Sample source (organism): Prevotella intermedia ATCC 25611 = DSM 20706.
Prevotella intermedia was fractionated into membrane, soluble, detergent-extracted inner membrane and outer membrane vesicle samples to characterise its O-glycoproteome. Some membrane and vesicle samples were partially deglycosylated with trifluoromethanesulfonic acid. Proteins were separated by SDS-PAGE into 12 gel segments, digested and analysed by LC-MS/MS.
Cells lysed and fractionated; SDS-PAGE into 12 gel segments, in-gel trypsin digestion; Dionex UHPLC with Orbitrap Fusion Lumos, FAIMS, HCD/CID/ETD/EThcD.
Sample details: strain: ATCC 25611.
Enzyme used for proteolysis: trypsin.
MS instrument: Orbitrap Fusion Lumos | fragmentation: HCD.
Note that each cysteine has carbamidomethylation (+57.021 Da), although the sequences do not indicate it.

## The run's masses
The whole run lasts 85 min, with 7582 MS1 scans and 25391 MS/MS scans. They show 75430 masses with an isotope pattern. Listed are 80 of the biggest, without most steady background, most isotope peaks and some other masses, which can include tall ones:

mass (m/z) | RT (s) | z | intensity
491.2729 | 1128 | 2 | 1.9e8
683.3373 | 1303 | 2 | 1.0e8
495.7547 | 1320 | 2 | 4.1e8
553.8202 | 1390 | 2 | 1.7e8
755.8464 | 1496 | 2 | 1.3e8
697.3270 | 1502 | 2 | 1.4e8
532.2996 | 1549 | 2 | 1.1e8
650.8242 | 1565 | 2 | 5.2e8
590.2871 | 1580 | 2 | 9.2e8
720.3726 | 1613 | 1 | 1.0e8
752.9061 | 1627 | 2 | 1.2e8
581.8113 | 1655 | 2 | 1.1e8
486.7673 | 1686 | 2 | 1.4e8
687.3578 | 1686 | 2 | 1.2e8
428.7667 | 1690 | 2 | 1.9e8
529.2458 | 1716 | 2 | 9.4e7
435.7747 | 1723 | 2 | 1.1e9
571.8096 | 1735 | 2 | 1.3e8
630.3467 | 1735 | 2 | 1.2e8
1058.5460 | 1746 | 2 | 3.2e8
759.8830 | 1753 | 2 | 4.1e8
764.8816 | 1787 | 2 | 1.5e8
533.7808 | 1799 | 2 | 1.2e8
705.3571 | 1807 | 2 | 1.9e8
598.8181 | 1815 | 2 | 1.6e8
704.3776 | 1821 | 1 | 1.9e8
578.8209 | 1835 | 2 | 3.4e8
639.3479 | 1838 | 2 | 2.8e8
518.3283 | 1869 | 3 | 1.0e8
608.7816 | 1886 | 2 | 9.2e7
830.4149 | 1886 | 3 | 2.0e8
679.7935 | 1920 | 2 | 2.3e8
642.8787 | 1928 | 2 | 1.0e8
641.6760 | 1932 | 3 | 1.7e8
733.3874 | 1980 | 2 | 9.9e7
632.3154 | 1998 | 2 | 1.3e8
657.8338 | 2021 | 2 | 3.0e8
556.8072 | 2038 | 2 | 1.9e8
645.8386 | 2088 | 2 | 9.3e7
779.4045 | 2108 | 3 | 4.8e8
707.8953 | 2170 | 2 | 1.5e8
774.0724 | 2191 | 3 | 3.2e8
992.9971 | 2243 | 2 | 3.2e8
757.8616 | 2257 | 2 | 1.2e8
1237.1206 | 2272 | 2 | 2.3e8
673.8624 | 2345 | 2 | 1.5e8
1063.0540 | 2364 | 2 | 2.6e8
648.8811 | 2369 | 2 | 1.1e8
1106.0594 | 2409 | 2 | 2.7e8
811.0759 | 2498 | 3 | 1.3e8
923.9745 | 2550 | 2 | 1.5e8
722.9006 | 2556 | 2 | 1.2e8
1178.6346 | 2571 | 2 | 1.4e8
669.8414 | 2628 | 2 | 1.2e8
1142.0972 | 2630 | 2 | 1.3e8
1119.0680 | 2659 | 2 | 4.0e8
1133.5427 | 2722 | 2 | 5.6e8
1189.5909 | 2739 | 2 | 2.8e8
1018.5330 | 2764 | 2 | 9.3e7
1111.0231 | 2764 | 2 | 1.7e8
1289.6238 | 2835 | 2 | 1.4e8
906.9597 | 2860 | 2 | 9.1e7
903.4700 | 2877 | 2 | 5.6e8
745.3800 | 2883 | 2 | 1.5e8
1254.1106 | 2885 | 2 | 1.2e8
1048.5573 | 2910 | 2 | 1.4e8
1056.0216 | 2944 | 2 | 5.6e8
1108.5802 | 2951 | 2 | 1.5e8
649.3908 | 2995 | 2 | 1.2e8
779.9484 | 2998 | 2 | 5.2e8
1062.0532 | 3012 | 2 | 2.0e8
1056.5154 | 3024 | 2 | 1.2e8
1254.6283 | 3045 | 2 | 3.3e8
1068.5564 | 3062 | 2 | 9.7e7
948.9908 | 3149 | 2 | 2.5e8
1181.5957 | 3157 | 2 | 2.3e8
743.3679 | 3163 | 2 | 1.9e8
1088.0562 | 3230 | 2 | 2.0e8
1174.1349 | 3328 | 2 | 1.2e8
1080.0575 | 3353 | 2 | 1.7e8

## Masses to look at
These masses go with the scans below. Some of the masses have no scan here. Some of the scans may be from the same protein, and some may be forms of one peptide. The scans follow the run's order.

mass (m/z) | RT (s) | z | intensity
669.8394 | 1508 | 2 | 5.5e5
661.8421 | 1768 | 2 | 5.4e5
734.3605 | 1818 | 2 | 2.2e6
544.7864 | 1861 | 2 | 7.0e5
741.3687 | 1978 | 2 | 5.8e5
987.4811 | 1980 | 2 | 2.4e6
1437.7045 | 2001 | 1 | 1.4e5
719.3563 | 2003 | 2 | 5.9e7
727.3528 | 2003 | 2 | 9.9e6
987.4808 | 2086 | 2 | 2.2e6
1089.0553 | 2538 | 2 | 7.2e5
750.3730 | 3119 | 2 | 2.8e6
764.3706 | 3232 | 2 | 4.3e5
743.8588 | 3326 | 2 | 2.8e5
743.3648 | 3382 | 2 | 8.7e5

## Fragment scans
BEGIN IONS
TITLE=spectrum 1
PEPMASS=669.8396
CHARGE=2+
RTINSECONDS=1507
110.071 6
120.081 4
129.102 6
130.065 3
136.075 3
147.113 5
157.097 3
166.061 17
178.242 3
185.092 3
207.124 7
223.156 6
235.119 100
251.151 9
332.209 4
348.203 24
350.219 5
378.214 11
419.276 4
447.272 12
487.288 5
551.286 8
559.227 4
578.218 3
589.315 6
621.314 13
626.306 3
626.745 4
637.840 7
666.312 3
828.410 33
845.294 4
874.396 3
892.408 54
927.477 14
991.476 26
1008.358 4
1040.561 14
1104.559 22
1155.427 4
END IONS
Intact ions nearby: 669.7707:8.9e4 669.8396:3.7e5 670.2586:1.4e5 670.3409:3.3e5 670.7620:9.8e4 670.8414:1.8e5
Candidate sequences:
#1 PHIVPEDGM[+15.9949]SLK [99%]
Fragment annotation:
y1	147.113
y5	551.286
y6	666.312
y8	892.408
y9	991.476
y10	1104.559
y11^2	621.314
b2	235.119
b3	348.203
b4	447.272
y1-18	129.102
y5-64	487.288
y8-64	828.410
y8-18	874.396
y9-64	927.477
y10-64	1040.561
y11-64^2	589.315
a2	207.124
a4	419.276
prec-64^2	637.840
HI-28 internal	223.156
HI internal	251.151
HIV internal	350.219
H immonium	110.071

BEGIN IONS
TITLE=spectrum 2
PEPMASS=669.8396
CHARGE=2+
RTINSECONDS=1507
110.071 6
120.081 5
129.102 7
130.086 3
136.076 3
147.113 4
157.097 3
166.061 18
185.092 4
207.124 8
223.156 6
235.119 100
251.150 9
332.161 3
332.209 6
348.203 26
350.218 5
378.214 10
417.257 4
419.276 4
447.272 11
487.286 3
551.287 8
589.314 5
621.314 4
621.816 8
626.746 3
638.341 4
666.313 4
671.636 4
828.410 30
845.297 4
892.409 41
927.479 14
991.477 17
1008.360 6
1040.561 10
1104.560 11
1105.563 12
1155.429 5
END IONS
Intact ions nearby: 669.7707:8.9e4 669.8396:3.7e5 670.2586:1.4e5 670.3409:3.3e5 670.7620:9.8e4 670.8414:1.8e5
The same precursor as scan 1 and at about the same time. Shared peaks include scan 1's b4, y1, y5, y6, y8, y9, y10 and y11^2.
Candidate sequences:
#1 PHIVPEDGM[+15.9949]SLK [99%]
Fragment annotation:
y1	147.113
y5	551.287
y6	666.313
y8	892.409
y9	991.477
y10	1104.560
y11^2	621.314
b2	235.119
b3	348.203
b4	447.272
y1-18	129.102
y1-17	130.086
y5-64	487.286
y8-64	828.410
y9-64	927.479
y10-64	1040.561
y11-64^2	589.314
a2	207.124
a4	419.276
HI-28 internal	223.156
HI internal	251.150
HIV internal	350.218
H immonium	110.071
y10 13C	1105.563

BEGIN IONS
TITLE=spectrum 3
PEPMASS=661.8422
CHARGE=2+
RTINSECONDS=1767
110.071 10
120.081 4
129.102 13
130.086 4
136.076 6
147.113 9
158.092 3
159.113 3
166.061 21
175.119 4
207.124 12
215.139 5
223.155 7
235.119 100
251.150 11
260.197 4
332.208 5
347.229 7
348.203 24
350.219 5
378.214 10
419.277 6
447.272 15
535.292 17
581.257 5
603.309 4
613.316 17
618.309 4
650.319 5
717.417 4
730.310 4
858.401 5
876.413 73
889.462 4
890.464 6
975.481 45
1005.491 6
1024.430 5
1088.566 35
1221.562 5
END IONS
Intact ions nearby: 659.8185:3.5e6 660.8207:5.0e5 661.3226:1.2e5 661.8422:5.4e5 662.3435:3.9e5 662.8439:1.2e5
Against scan 1, the neutral mass is about 15.99 Da lighter. The peaks in common include scan 1's b2, b3, b4 and y1. Shifted by that mass: that scan's y5 to 535.292, y6 to 650.319, y8 to 876.413, y9 to 975.481, y10 to 1088.566.
Candidate sequences:
#1 PHIVPEDGMSLK [99%]
Fragment annotation:
y1	147.113
y2	260.197
y3	347.229
y5	535.292
y6	650.319
y8	876.413
y9	975.481
y10	1088.566
y11^2	613.316
b2	235.119
b3	348.203
b4	447.272
y1-18	129.102
y1-17	130.086
y8-18	858.401
a2	207.124
a4	419.277
HI-28 internal	223.155
HI internal	251.150
HIV internal	350.219
H immonium	110.071

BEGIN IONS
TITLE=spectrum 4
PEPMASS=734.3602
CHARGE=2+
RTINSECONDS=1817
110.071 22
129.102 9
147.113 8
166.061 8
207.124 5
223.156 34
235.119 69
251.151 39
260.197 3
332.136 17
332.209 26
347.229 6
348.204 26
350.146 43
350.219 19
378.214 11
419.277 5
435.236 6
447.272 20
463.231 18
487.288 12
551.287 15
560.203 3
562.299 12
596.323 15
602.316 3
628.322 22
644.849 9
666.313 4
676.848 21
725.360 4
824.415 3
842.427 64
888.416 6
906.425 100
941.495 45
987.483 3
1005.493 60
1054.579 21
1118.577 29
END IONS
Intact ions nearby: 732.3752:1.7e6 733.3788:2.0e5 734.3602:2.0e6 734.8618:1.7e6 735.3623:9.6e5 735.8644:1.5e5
Relative to scan 1, this peptide measures about 129.04 Da heavier. The peaks in common include that scan's y1, y5 and y6.
Candidate sequences:
#1 DPHIVPE[+14.0157]DGM[+15.9949]SLK [85%]
#2 anything else [15%]
Fragment annotation:
y1	147.113
y2	260.197
y3	347.229
y5	551.287
y6	666.313
y8	906.425
y9	1005.493
y10	1118.577
y11^2	628.322
y12^2	676.848
b3	350.146
b4	463.231
b5	562.299
y1-18	129.102
y5-64	487.288
y6-64	602.316
y8-64	842.427
y8-18	888.416
y9-64	941.495
y9-18	987.483
y10-64	1054.579
y11-64^2	596.323
y12-64^2	644.849
b3-18	332.136
a4	435.236
prec-18^2	725.360
PH-28 internal	207.124
HI-28 internal	223.156
PH internal	235.119
HI internal	251.151
PHI internal	348.204
HIV internal	350.219
PHIV internal	447.272
PE[+14.0157]DGM[+15.9949] internal	560.203
H immonium	110.071

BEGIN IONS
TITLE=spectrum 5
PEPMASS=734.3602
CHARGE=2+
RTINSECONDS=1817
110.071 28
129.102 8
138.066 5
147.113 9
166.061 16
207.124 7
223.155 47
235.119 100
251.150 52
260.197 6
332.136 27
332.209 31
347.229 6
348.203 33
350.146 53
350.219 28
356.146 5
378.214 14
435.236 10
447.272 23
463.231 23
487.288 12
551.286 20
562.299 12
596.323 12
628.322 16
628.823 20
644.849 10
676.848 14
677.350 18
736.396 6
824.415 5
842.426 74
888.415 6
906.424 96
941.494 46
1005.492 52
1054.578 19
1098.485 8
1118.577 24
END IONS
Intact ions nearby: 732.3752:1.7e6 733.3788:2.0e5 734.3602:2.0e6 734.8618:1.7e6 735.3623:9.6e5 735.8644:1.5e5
Same precursor as scan 4 and at about the same time. Recurring here: scan 4's y2, y3, y5, y8, y9, y10, y11^2 and y12^2.
Candidate sequences:
#1 DPHIVPE[+14.0157]DGM[+15.9949]SLK [70%]
#2 DPHIVPED[+14.0157]GM[+15.9949]SLK [20%]
Same sequence; the site is what is uncertain.
Fragment annotation (best match):
y1	147.113
y2	260.197
y3	347.229
y5	551.286
y8	906.424
y9	1005.492
y10	1118.577
y11^2	628.322
y12^2	676.848
b3	350.146
b4	463.231
b5	562.299
y1-18	129.102
y5-64	487.288
y8-64	842.426
y8-18	888.415
y9-64	941.494
y10-64	1054.578
y11-64^2	596.323
y12-64^2	644.849
b3-18	332.136
a4	435.236
PHI internal	348.203
HIV internal	350.219
PE[+14.0157]D internal	356.146
PHIV internal	447.272
H immonium	110.071
y11^2 13C	628.823
y12^2 13C	677.350

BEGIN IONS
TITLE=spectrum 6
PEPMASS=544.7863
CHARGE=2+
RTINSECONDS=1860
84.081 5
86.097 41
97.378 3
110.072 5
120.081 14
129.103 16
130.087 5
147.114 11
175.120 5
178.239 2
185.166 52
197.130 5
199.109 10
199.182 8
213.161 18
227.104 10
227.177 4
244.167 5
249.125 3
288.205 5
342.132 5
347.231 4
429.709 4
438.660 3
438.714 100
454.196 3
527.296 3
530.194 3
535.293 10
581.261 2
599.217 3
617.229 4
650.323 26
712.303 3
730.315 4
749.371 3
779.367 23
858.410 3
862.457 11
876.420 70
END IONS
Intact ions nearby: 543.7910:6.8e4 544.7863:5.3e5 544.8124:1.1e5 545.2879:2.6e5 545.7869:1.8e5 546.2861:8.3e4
Relative to scan 3, the neutral mass is about 234.11 Da lighter. Shared peaks include that scan's y1, y3, y5, y6 and y8. Moved by the same mass: that scan's b4 to 213.161 (b2 here).
Candidate sequences:
#1 IVPEDGMSLK [99%]
Fragment annotation:
y1	147.114
y3	347.231
y5	535.293
y6	650.323
y7	779.367
y8	876.420
y8^2	438.714
b2	213.161
y1-18	129.103
y1-17	130.087
y8-18	858.410
y8-18^2	429.709
a2	185.166
VP internal	197.130
PE-28 internal	199.109
PE internal	227.104
PED internal	342.132
PEDGM internal	530.194
PEDGMS internal	617.229
K-17 immonium	84.081
L/I immonium	86.097

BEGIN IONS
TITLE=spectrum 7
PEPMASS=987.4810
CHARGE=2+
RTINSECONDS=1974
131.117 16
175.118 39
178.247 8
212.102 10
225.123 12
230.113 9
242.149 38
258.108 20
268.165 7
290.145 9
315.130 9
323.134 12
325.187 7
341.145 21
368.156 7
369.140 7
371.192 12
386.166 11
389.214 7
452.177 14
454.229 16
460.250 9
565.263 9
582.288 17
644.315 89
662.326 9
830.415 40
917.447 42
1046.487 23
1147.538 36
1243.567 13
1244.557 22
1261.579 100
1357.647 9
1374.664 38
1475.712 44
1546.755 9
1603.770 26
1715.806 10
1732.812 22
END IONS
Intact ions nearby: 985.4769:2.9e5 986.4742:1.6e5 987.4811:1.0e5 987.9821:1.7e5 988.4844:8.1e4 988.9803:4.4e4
Candidate sequences:
#1 IQEGATINTESPAW[+15.9949]AVDR [90%]
Fragment annotation:
y1	175.118
y2	290.145
y3	389.214
y4	460.250
y5	662.326
y7	830.415
y8	917.447
y9	1046.487
y10	1147.538
y11	1261.579
y12	1374.664
y13	1475.712
y14	1546.755
y15	1603.770
y16	1732.812
b2	242.149
b3	371.192
y5-18	644.315
y10-18^2	565.263
y11-18	1243.567
y11-17	1244.557
y12-17	1357.647
b2-17	225.123
b6-18	582.288
GAT-18 internal	212.102
GAT internal	230.113
QE internal	258.108
QEG internal	315.130
QEGA internal	386.166

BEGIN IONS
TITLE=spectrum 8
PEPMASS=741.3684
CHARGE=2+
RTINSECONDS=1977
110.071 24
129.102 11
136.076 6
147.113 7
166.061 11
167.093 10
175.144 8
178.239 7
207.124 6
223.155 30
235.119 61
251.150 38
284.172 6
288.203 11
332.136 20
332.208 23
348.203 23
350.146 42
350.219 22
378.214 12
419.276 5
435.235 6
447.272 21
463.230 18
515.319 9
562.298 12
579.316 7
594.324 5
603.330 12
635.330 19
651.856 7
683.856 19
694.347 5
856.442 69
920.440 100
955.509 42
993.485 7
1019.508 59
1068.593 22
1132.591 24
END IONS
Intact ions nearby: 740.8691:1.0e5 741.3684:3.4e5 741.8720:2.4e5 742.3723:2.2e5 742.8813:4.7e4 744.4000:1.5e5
Candidate sequences: unidentified

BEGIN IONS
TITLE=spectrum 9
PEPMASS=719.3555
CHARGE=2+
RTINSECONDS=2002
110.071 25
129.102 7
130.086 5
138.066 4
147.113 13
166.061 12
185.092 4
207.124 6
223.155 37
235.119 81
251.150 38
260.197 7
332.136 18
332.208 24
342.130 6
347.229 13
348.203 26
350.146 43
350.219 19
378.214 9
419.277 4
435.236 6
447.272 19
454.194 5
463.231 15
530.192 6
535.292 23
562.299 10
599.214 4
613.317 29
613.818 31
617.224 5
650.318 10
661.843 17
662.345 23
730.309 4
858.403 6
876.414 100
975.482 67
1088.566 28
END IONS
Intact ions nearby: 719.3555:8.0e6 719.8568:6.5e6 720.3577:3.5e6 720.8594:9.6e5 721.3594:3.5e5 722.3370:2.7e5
Compared with scan 3, this peptide measures about 115.03 Da heavier. The peaks in common include that scan's y2, y3, y5, y6, y8, y9, y10 and y11^2. Shifted by that mass: scan 3's b2 to 350.146 (b3 here), b3 to 463.231 (b4 here), b4 to 562.299 (b5 here).
Candidate sequences:
#1 DPHIVPEDGMSLK [99%]
Fragment annotation:
y1	147.113
y2	260.197
y3	347.229
y5	535.292
y6	650.318
y8	876.414
y9	975.482
y10	1088.566
y11^2	613.317
y12^2	661.843
b3	350.146
b4	463.231
b5	562.299
y1-18	129.102
y1-17	130.086
y8-18	858.403
b3-18	332.136
a2	185.092
a4	435.236
PH-28 internal	207.124
HI-28 internal	223.155
PH internal	235.119
HI internal	251.150
PED internal	342.130
PHI internal	348.203
HIV internal	350.219
PHIV internal	447.272
PEDGM internal	530.192
PEDGMS internal	617.224
H immonium	110.071
y11^2 13C	613.818
y12^2 13C	662.345

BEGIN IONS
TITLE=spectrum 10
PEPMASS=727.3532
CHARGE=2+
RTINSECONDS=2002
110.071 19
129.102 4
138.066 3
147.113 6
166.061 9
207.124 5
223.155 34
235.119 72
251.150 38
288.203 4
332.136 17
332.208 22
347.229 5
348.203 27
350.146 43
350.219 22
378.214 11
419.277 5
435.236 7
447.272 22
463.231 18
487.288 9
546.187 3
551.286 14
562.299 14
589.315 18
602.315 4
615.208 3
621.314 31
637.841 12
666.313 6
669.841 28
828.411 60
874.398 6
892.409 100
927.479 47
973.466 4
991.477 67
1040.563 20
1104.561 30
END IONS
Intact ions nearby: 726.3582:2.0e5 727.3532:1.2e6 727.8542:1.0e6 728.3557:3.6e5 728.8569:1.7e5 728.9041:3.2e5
Against scan 4, the neutral mass is about 14.01 Da lighter. Recurring here: that scan's b3, b4, b5, y1, y3, y5 and y6. Moved by the same mass, divided by the ion's charge: that scan's y8 to 892.409, y9 to 991.477, y10 to 1104.561, y11^2 to 621.314, y12^2 to 669.841.
Candidate sequences:
#1 DPHIVPEDGM[+15.9949]SLK [99%]
Fragment annotation:
y1	147.113
y3	347.229
y5	551.286
y6	666.313
y8	892.409
y9	991.477
y10	1104.561
y11^2	621.314
y12^2	669.841
b3	350.146
b4	463.231
b5	562.299
y1-18	129.102
y5-64	487.288
y6-64	602.315
y8-64	828.411
y8-18	874.398
y9-64	927.479
y9-18	973.466
y10-64	1040.563
y11-64^2	589.315
y12-64^2	637.841
b3-18	332.136
a4	435.236
PH-28 internal	207.124
HI-28 internal	223.155
PH internal	235.119
HI internal	251.150
PHI internal	348.203
HIV internal	350.219
PHIV internal	447.272
PEDGM[+15.9949] internal	546.187
H immonium	110.071

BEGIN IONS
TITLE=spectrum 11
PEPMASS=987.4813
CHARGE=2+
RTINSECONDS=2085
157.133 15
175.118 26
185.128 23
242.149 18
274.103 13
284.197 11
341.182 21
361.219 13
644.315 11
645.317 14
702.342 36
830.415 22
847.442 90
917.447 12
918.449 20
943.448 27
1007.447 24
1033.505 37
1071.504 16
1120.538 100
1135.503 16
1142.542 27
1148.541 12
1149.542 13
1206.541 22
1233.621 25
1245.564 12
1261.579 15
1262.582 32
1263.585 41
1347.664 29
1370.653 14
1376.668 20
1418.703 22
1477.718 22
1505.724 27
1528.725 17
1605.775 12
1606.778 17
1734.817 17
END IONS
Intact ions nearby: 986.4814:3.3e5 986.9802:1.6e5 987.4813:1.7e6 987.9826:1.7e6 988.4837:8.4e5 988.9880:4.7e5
Candidate sequences:
#1 IQEGATINTESPAW[+15.9949]AVDR [35%]
#2 anything else [65%]
Fragment annotation:
y1	175.118
y7	830.415
y8	917.447
y11	1261.579
b2	242.149
y5-18	644.315
y14-18	1528.725

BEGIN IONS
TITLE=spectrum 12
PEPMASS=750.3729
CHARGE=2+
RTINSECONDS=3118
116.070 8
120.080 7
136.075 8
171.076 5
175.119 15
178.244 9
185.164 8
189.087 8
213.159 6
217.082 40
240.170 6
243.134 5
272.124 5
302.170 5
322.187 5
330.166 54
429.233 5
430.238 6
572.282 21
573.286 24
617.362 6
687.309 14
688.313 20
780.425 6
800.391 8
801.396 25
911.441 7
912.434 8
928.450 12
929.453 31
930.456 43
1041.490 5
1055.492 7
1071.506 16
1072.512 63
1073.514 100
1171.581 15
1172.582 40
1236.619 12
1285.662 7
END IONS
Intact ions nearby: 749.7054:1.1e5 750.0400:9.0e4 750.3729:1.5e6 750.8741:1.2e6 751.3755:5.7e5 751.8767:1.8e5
Candidate sequences:
#1 TDLVE[+14.0157]QIDSYFR [90%]
Fragment annotation:
y1	175.119
y2	322.187
y5	687.309
y6	800.391
y8	1071.506
b2	217.082
b3	330.166
b4	429.233
b8-17	911.441
a2	189.087
a3	302.170
F immonium	120.080
Y immonium	136.075

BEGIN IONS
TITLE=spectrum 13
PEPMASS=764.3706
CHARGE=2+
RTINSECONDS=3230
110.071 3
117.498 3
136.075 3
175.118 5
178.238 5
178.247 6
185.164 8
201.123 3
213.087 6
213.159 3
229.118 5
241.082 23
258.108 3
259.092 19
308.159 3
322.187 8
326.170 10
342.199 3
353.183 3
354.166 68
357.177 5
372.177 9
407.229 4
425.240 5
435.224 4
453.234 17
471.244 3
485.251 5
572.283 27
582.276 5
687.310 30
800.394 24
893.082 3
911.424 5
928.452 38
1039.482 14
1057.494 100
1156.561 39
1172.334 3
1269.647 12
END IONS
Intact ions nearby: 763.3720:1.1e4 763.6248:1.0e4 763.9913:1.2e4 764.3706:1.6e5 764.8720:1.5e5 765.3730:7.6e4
Candidate sequences:
#1 [+42.0106]-TDLVEQIDSYFR [45%]
#2 anything else [55%]
Fragment annotation:
y1	175.118
y2	322.187
y3	485.251
y4	572.283
y5	687.310
y6	800.394
y7	928.452
y8	1057.494
y9	1156.561
y10	1269.647
b2	259.092
b3	372.177
b4	471.244
y7-17	911.424
y8-18	1039.482
b2-18	241.082
b3-18	354.166
b4-18	453.234
b5-18	582.276
LV-28 internal	185.164
DL-28 internal	201.123
LV internal	213.159
DL internal	229.118
EQ internal	258.108
VEQ internal	357.177
Y immonium	136.075

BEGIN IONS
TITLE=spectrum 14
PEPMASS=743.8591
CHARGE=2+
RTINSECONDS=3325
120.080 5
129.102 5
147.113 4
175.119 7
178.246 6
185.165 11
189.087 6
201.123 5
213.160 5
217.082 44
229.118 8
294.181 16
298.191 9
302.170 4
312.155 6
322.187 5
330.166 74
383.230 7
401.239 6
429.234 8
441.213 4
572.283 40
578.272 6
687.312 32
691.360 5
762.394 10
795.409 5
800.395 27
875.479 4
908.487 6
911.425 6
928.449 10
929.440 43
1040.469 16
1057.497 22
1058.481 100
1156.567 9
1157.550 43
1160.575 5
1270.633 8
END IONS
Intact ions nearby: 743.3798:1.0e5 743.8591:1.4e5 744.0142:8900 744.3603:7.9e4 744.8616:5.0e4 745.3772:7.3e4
Relative to scan 12, the neutral mass is about 13.03 Da lighter. Recurring here: scan 12's b2, b3, b4, y1 and y2. Shifted by that mass: scan 12's y8 to 1058.481.
Candidate sequences:
#1 TDLVEQ[+0.9840]IDSYFR [99%]
Fragment annotation:
y1	175.119
y2	322.187
y4	572.283
y7	929.440
y8	1058.481
y9	1157.550
y10	1270.633
b2	217.082
b3	330.166
b4	429.234
b6	687.312
b7	800.395
y7-18	911.425
y8-18	1040.469
b3-18	312.155
a2	189.087
a3	302.170
a4	401.239
LV-28 internal	185.165
DL-28 internal	201.123
LV internal	213.160
DL internal	229.118
F immonium	120.080

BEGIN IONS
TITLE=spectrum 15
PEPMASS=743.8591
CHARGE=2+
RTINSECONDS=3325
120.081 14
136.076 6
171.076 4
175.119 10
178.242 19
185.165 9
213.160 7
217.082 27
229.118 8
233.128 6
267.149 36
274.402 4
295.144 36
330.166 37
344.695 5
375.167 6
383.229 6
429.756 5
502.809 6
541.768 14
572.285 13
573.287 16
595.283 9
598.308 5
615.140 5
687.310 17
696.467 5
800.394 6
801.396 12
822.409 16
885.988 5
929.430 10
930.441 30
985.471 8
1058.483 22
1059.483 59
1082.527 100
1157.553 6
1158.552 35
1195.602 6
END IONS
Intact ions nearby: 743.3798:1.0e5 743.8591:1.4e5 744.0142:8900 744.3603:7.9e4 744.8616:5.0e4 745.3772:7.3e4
The same precursor as scan 14 and at about the same time. Shared peaks include scan 14's b3, b6, b7, y1, y4, y7, y8 and y9.
Candidate sequences:
#1 TDLVEQ[+0.9840]IDSYFR [99%]
Fragment annotation:
y1	175.119
y4	572.285
y7	929.430
y8	1058.483
y9	1157.553
b2	217.082
b3	330.166
b6	687.310
b7	800.394
F immonium	120.081
Y immonium	136.076

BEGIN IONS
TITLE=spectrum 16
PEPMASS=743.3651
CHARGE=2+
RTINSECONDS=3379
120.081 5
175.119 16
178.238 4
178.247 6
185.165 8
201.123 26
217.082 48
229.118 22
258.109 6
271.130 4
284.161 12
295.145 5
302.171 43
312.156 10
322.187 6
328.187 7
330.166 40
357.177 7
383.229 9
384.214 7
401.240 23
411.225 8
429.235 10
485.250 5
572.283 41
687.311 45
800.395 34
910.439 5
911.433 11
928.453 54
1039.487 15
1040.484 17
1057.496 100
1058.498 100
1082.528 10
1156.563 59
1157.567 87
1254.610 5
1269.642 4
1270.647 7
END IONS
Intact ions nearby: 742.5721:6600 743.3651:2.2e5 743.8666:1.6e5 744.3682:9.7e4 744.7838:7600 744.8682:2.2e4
Relative to scan 14, the neutral mass is about 0.99 Da lighter. The peaks in common include that scan's b2, b3, b4, y1, y2 and y4. Moved by the same mass: scan 14's y7 to 928.453, y8 to 1057.496, y9 to 1156.563, y10 to 1269.642.
Candidate sequences:
#1 TDLVEQIDSYFR [99%]
Fragment annotation:
y1	175.119
y2	322.187
y3	485.250
y4	572.283
y5	687.311
y6	800.395
y7	928.453
y8	1057.496
y9	1156.563
y10	1269.642
b2	217.082
b3	330.166
b4	429.235
y7-18	910.439
y7-17	911.433
y8-18	1039.487
b3-18	312.156
b4-18	411.225
a3	302.171
a4	401.240
DL-28 internal	201.123
DL internal	229.118
EQ internal	258.109
DLV internal	328.187
VEQ internal	357.177
F immonium	120.081
y8-18 13C	1040.484
y8 13C	1058.498

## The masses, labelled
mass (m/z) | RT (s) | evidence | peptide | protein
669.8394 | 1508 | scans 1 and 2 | PHIVPEDGM[+15.9949]SLK | DUF4254 domain-containing protein (A0A0S3UKA2)
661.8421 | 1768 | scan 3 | PHIVPEDGMSLK | DUF4254 domain-containing protein (A0A0S3UKA2)
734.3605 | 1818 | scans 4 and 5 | DPHIVPE[+14.0157]DGM[+15.9949]SLK | DUF4254 domain-containing protein (A0A0S3UKA2)
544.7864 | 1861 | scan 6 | IVPEDGMSLK | DUF4254 domain-containing protein (A0A0S3UKA2)
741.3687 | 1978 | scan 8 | unknown | -
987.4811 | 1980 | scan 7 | IQEGATINTESPAW[+15.9949]AVDR | DUF4254 domain-containing protein (A0A0S3UKA2)
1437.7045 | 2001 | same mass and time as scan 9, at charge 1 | DPHIVPEDGMSLK | DUF4254 domain-containing protein (A0A0S3UKA2)
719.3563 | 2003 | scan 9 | DPHIVPEDGMSLK | DUF4254 domain-containing protein (A0A0S3UKA2)
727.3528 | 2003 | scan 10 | DPHIVPEDGM[+15.9949]SLK | DUF4254 domain-containing protein (A0A0S3UKA2)
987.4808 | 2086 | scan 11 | IQEGATINTESPAW[+15.9949]AVDR (only a guess) | DUF4254 domain-containing protein (A0A0S3UKA2), if the peptide is right
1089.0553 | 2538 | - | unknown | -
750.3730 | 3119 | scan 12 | TDLVE[+14.0157]QIDSYFR | DUF4254 domain-containing protein (A0A0S3UKA2)
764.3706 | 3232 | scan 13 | [+42.0106]-TDLVEQIDSYFR (only a guess) | DUF4254 domain-containing protein (A0A0S3UKA2), if the peptide is right
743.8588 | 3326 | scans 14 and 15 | TDLVEQ[+0.9840]IDSYFR | DUF4254 domain-containing protein (A0A0S3UKA2)
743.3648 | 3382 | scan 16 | TDLVEQIDSYFR | DUF4254 domain-containing protein (A0A0S3UKA2)

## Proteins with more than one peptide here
- Scans 1, 2, 3, 4, 5, 6, 7, 9, 10, 12, 14, 15 and 16: 5 peptides of DUF4254 domain-containing protein (CTI18_03065, A0A0S3UKA2). These scans cover residues 60-72, 83-94 and 102-119 of its 200 residues. Scans 11 and 13 may belong here too.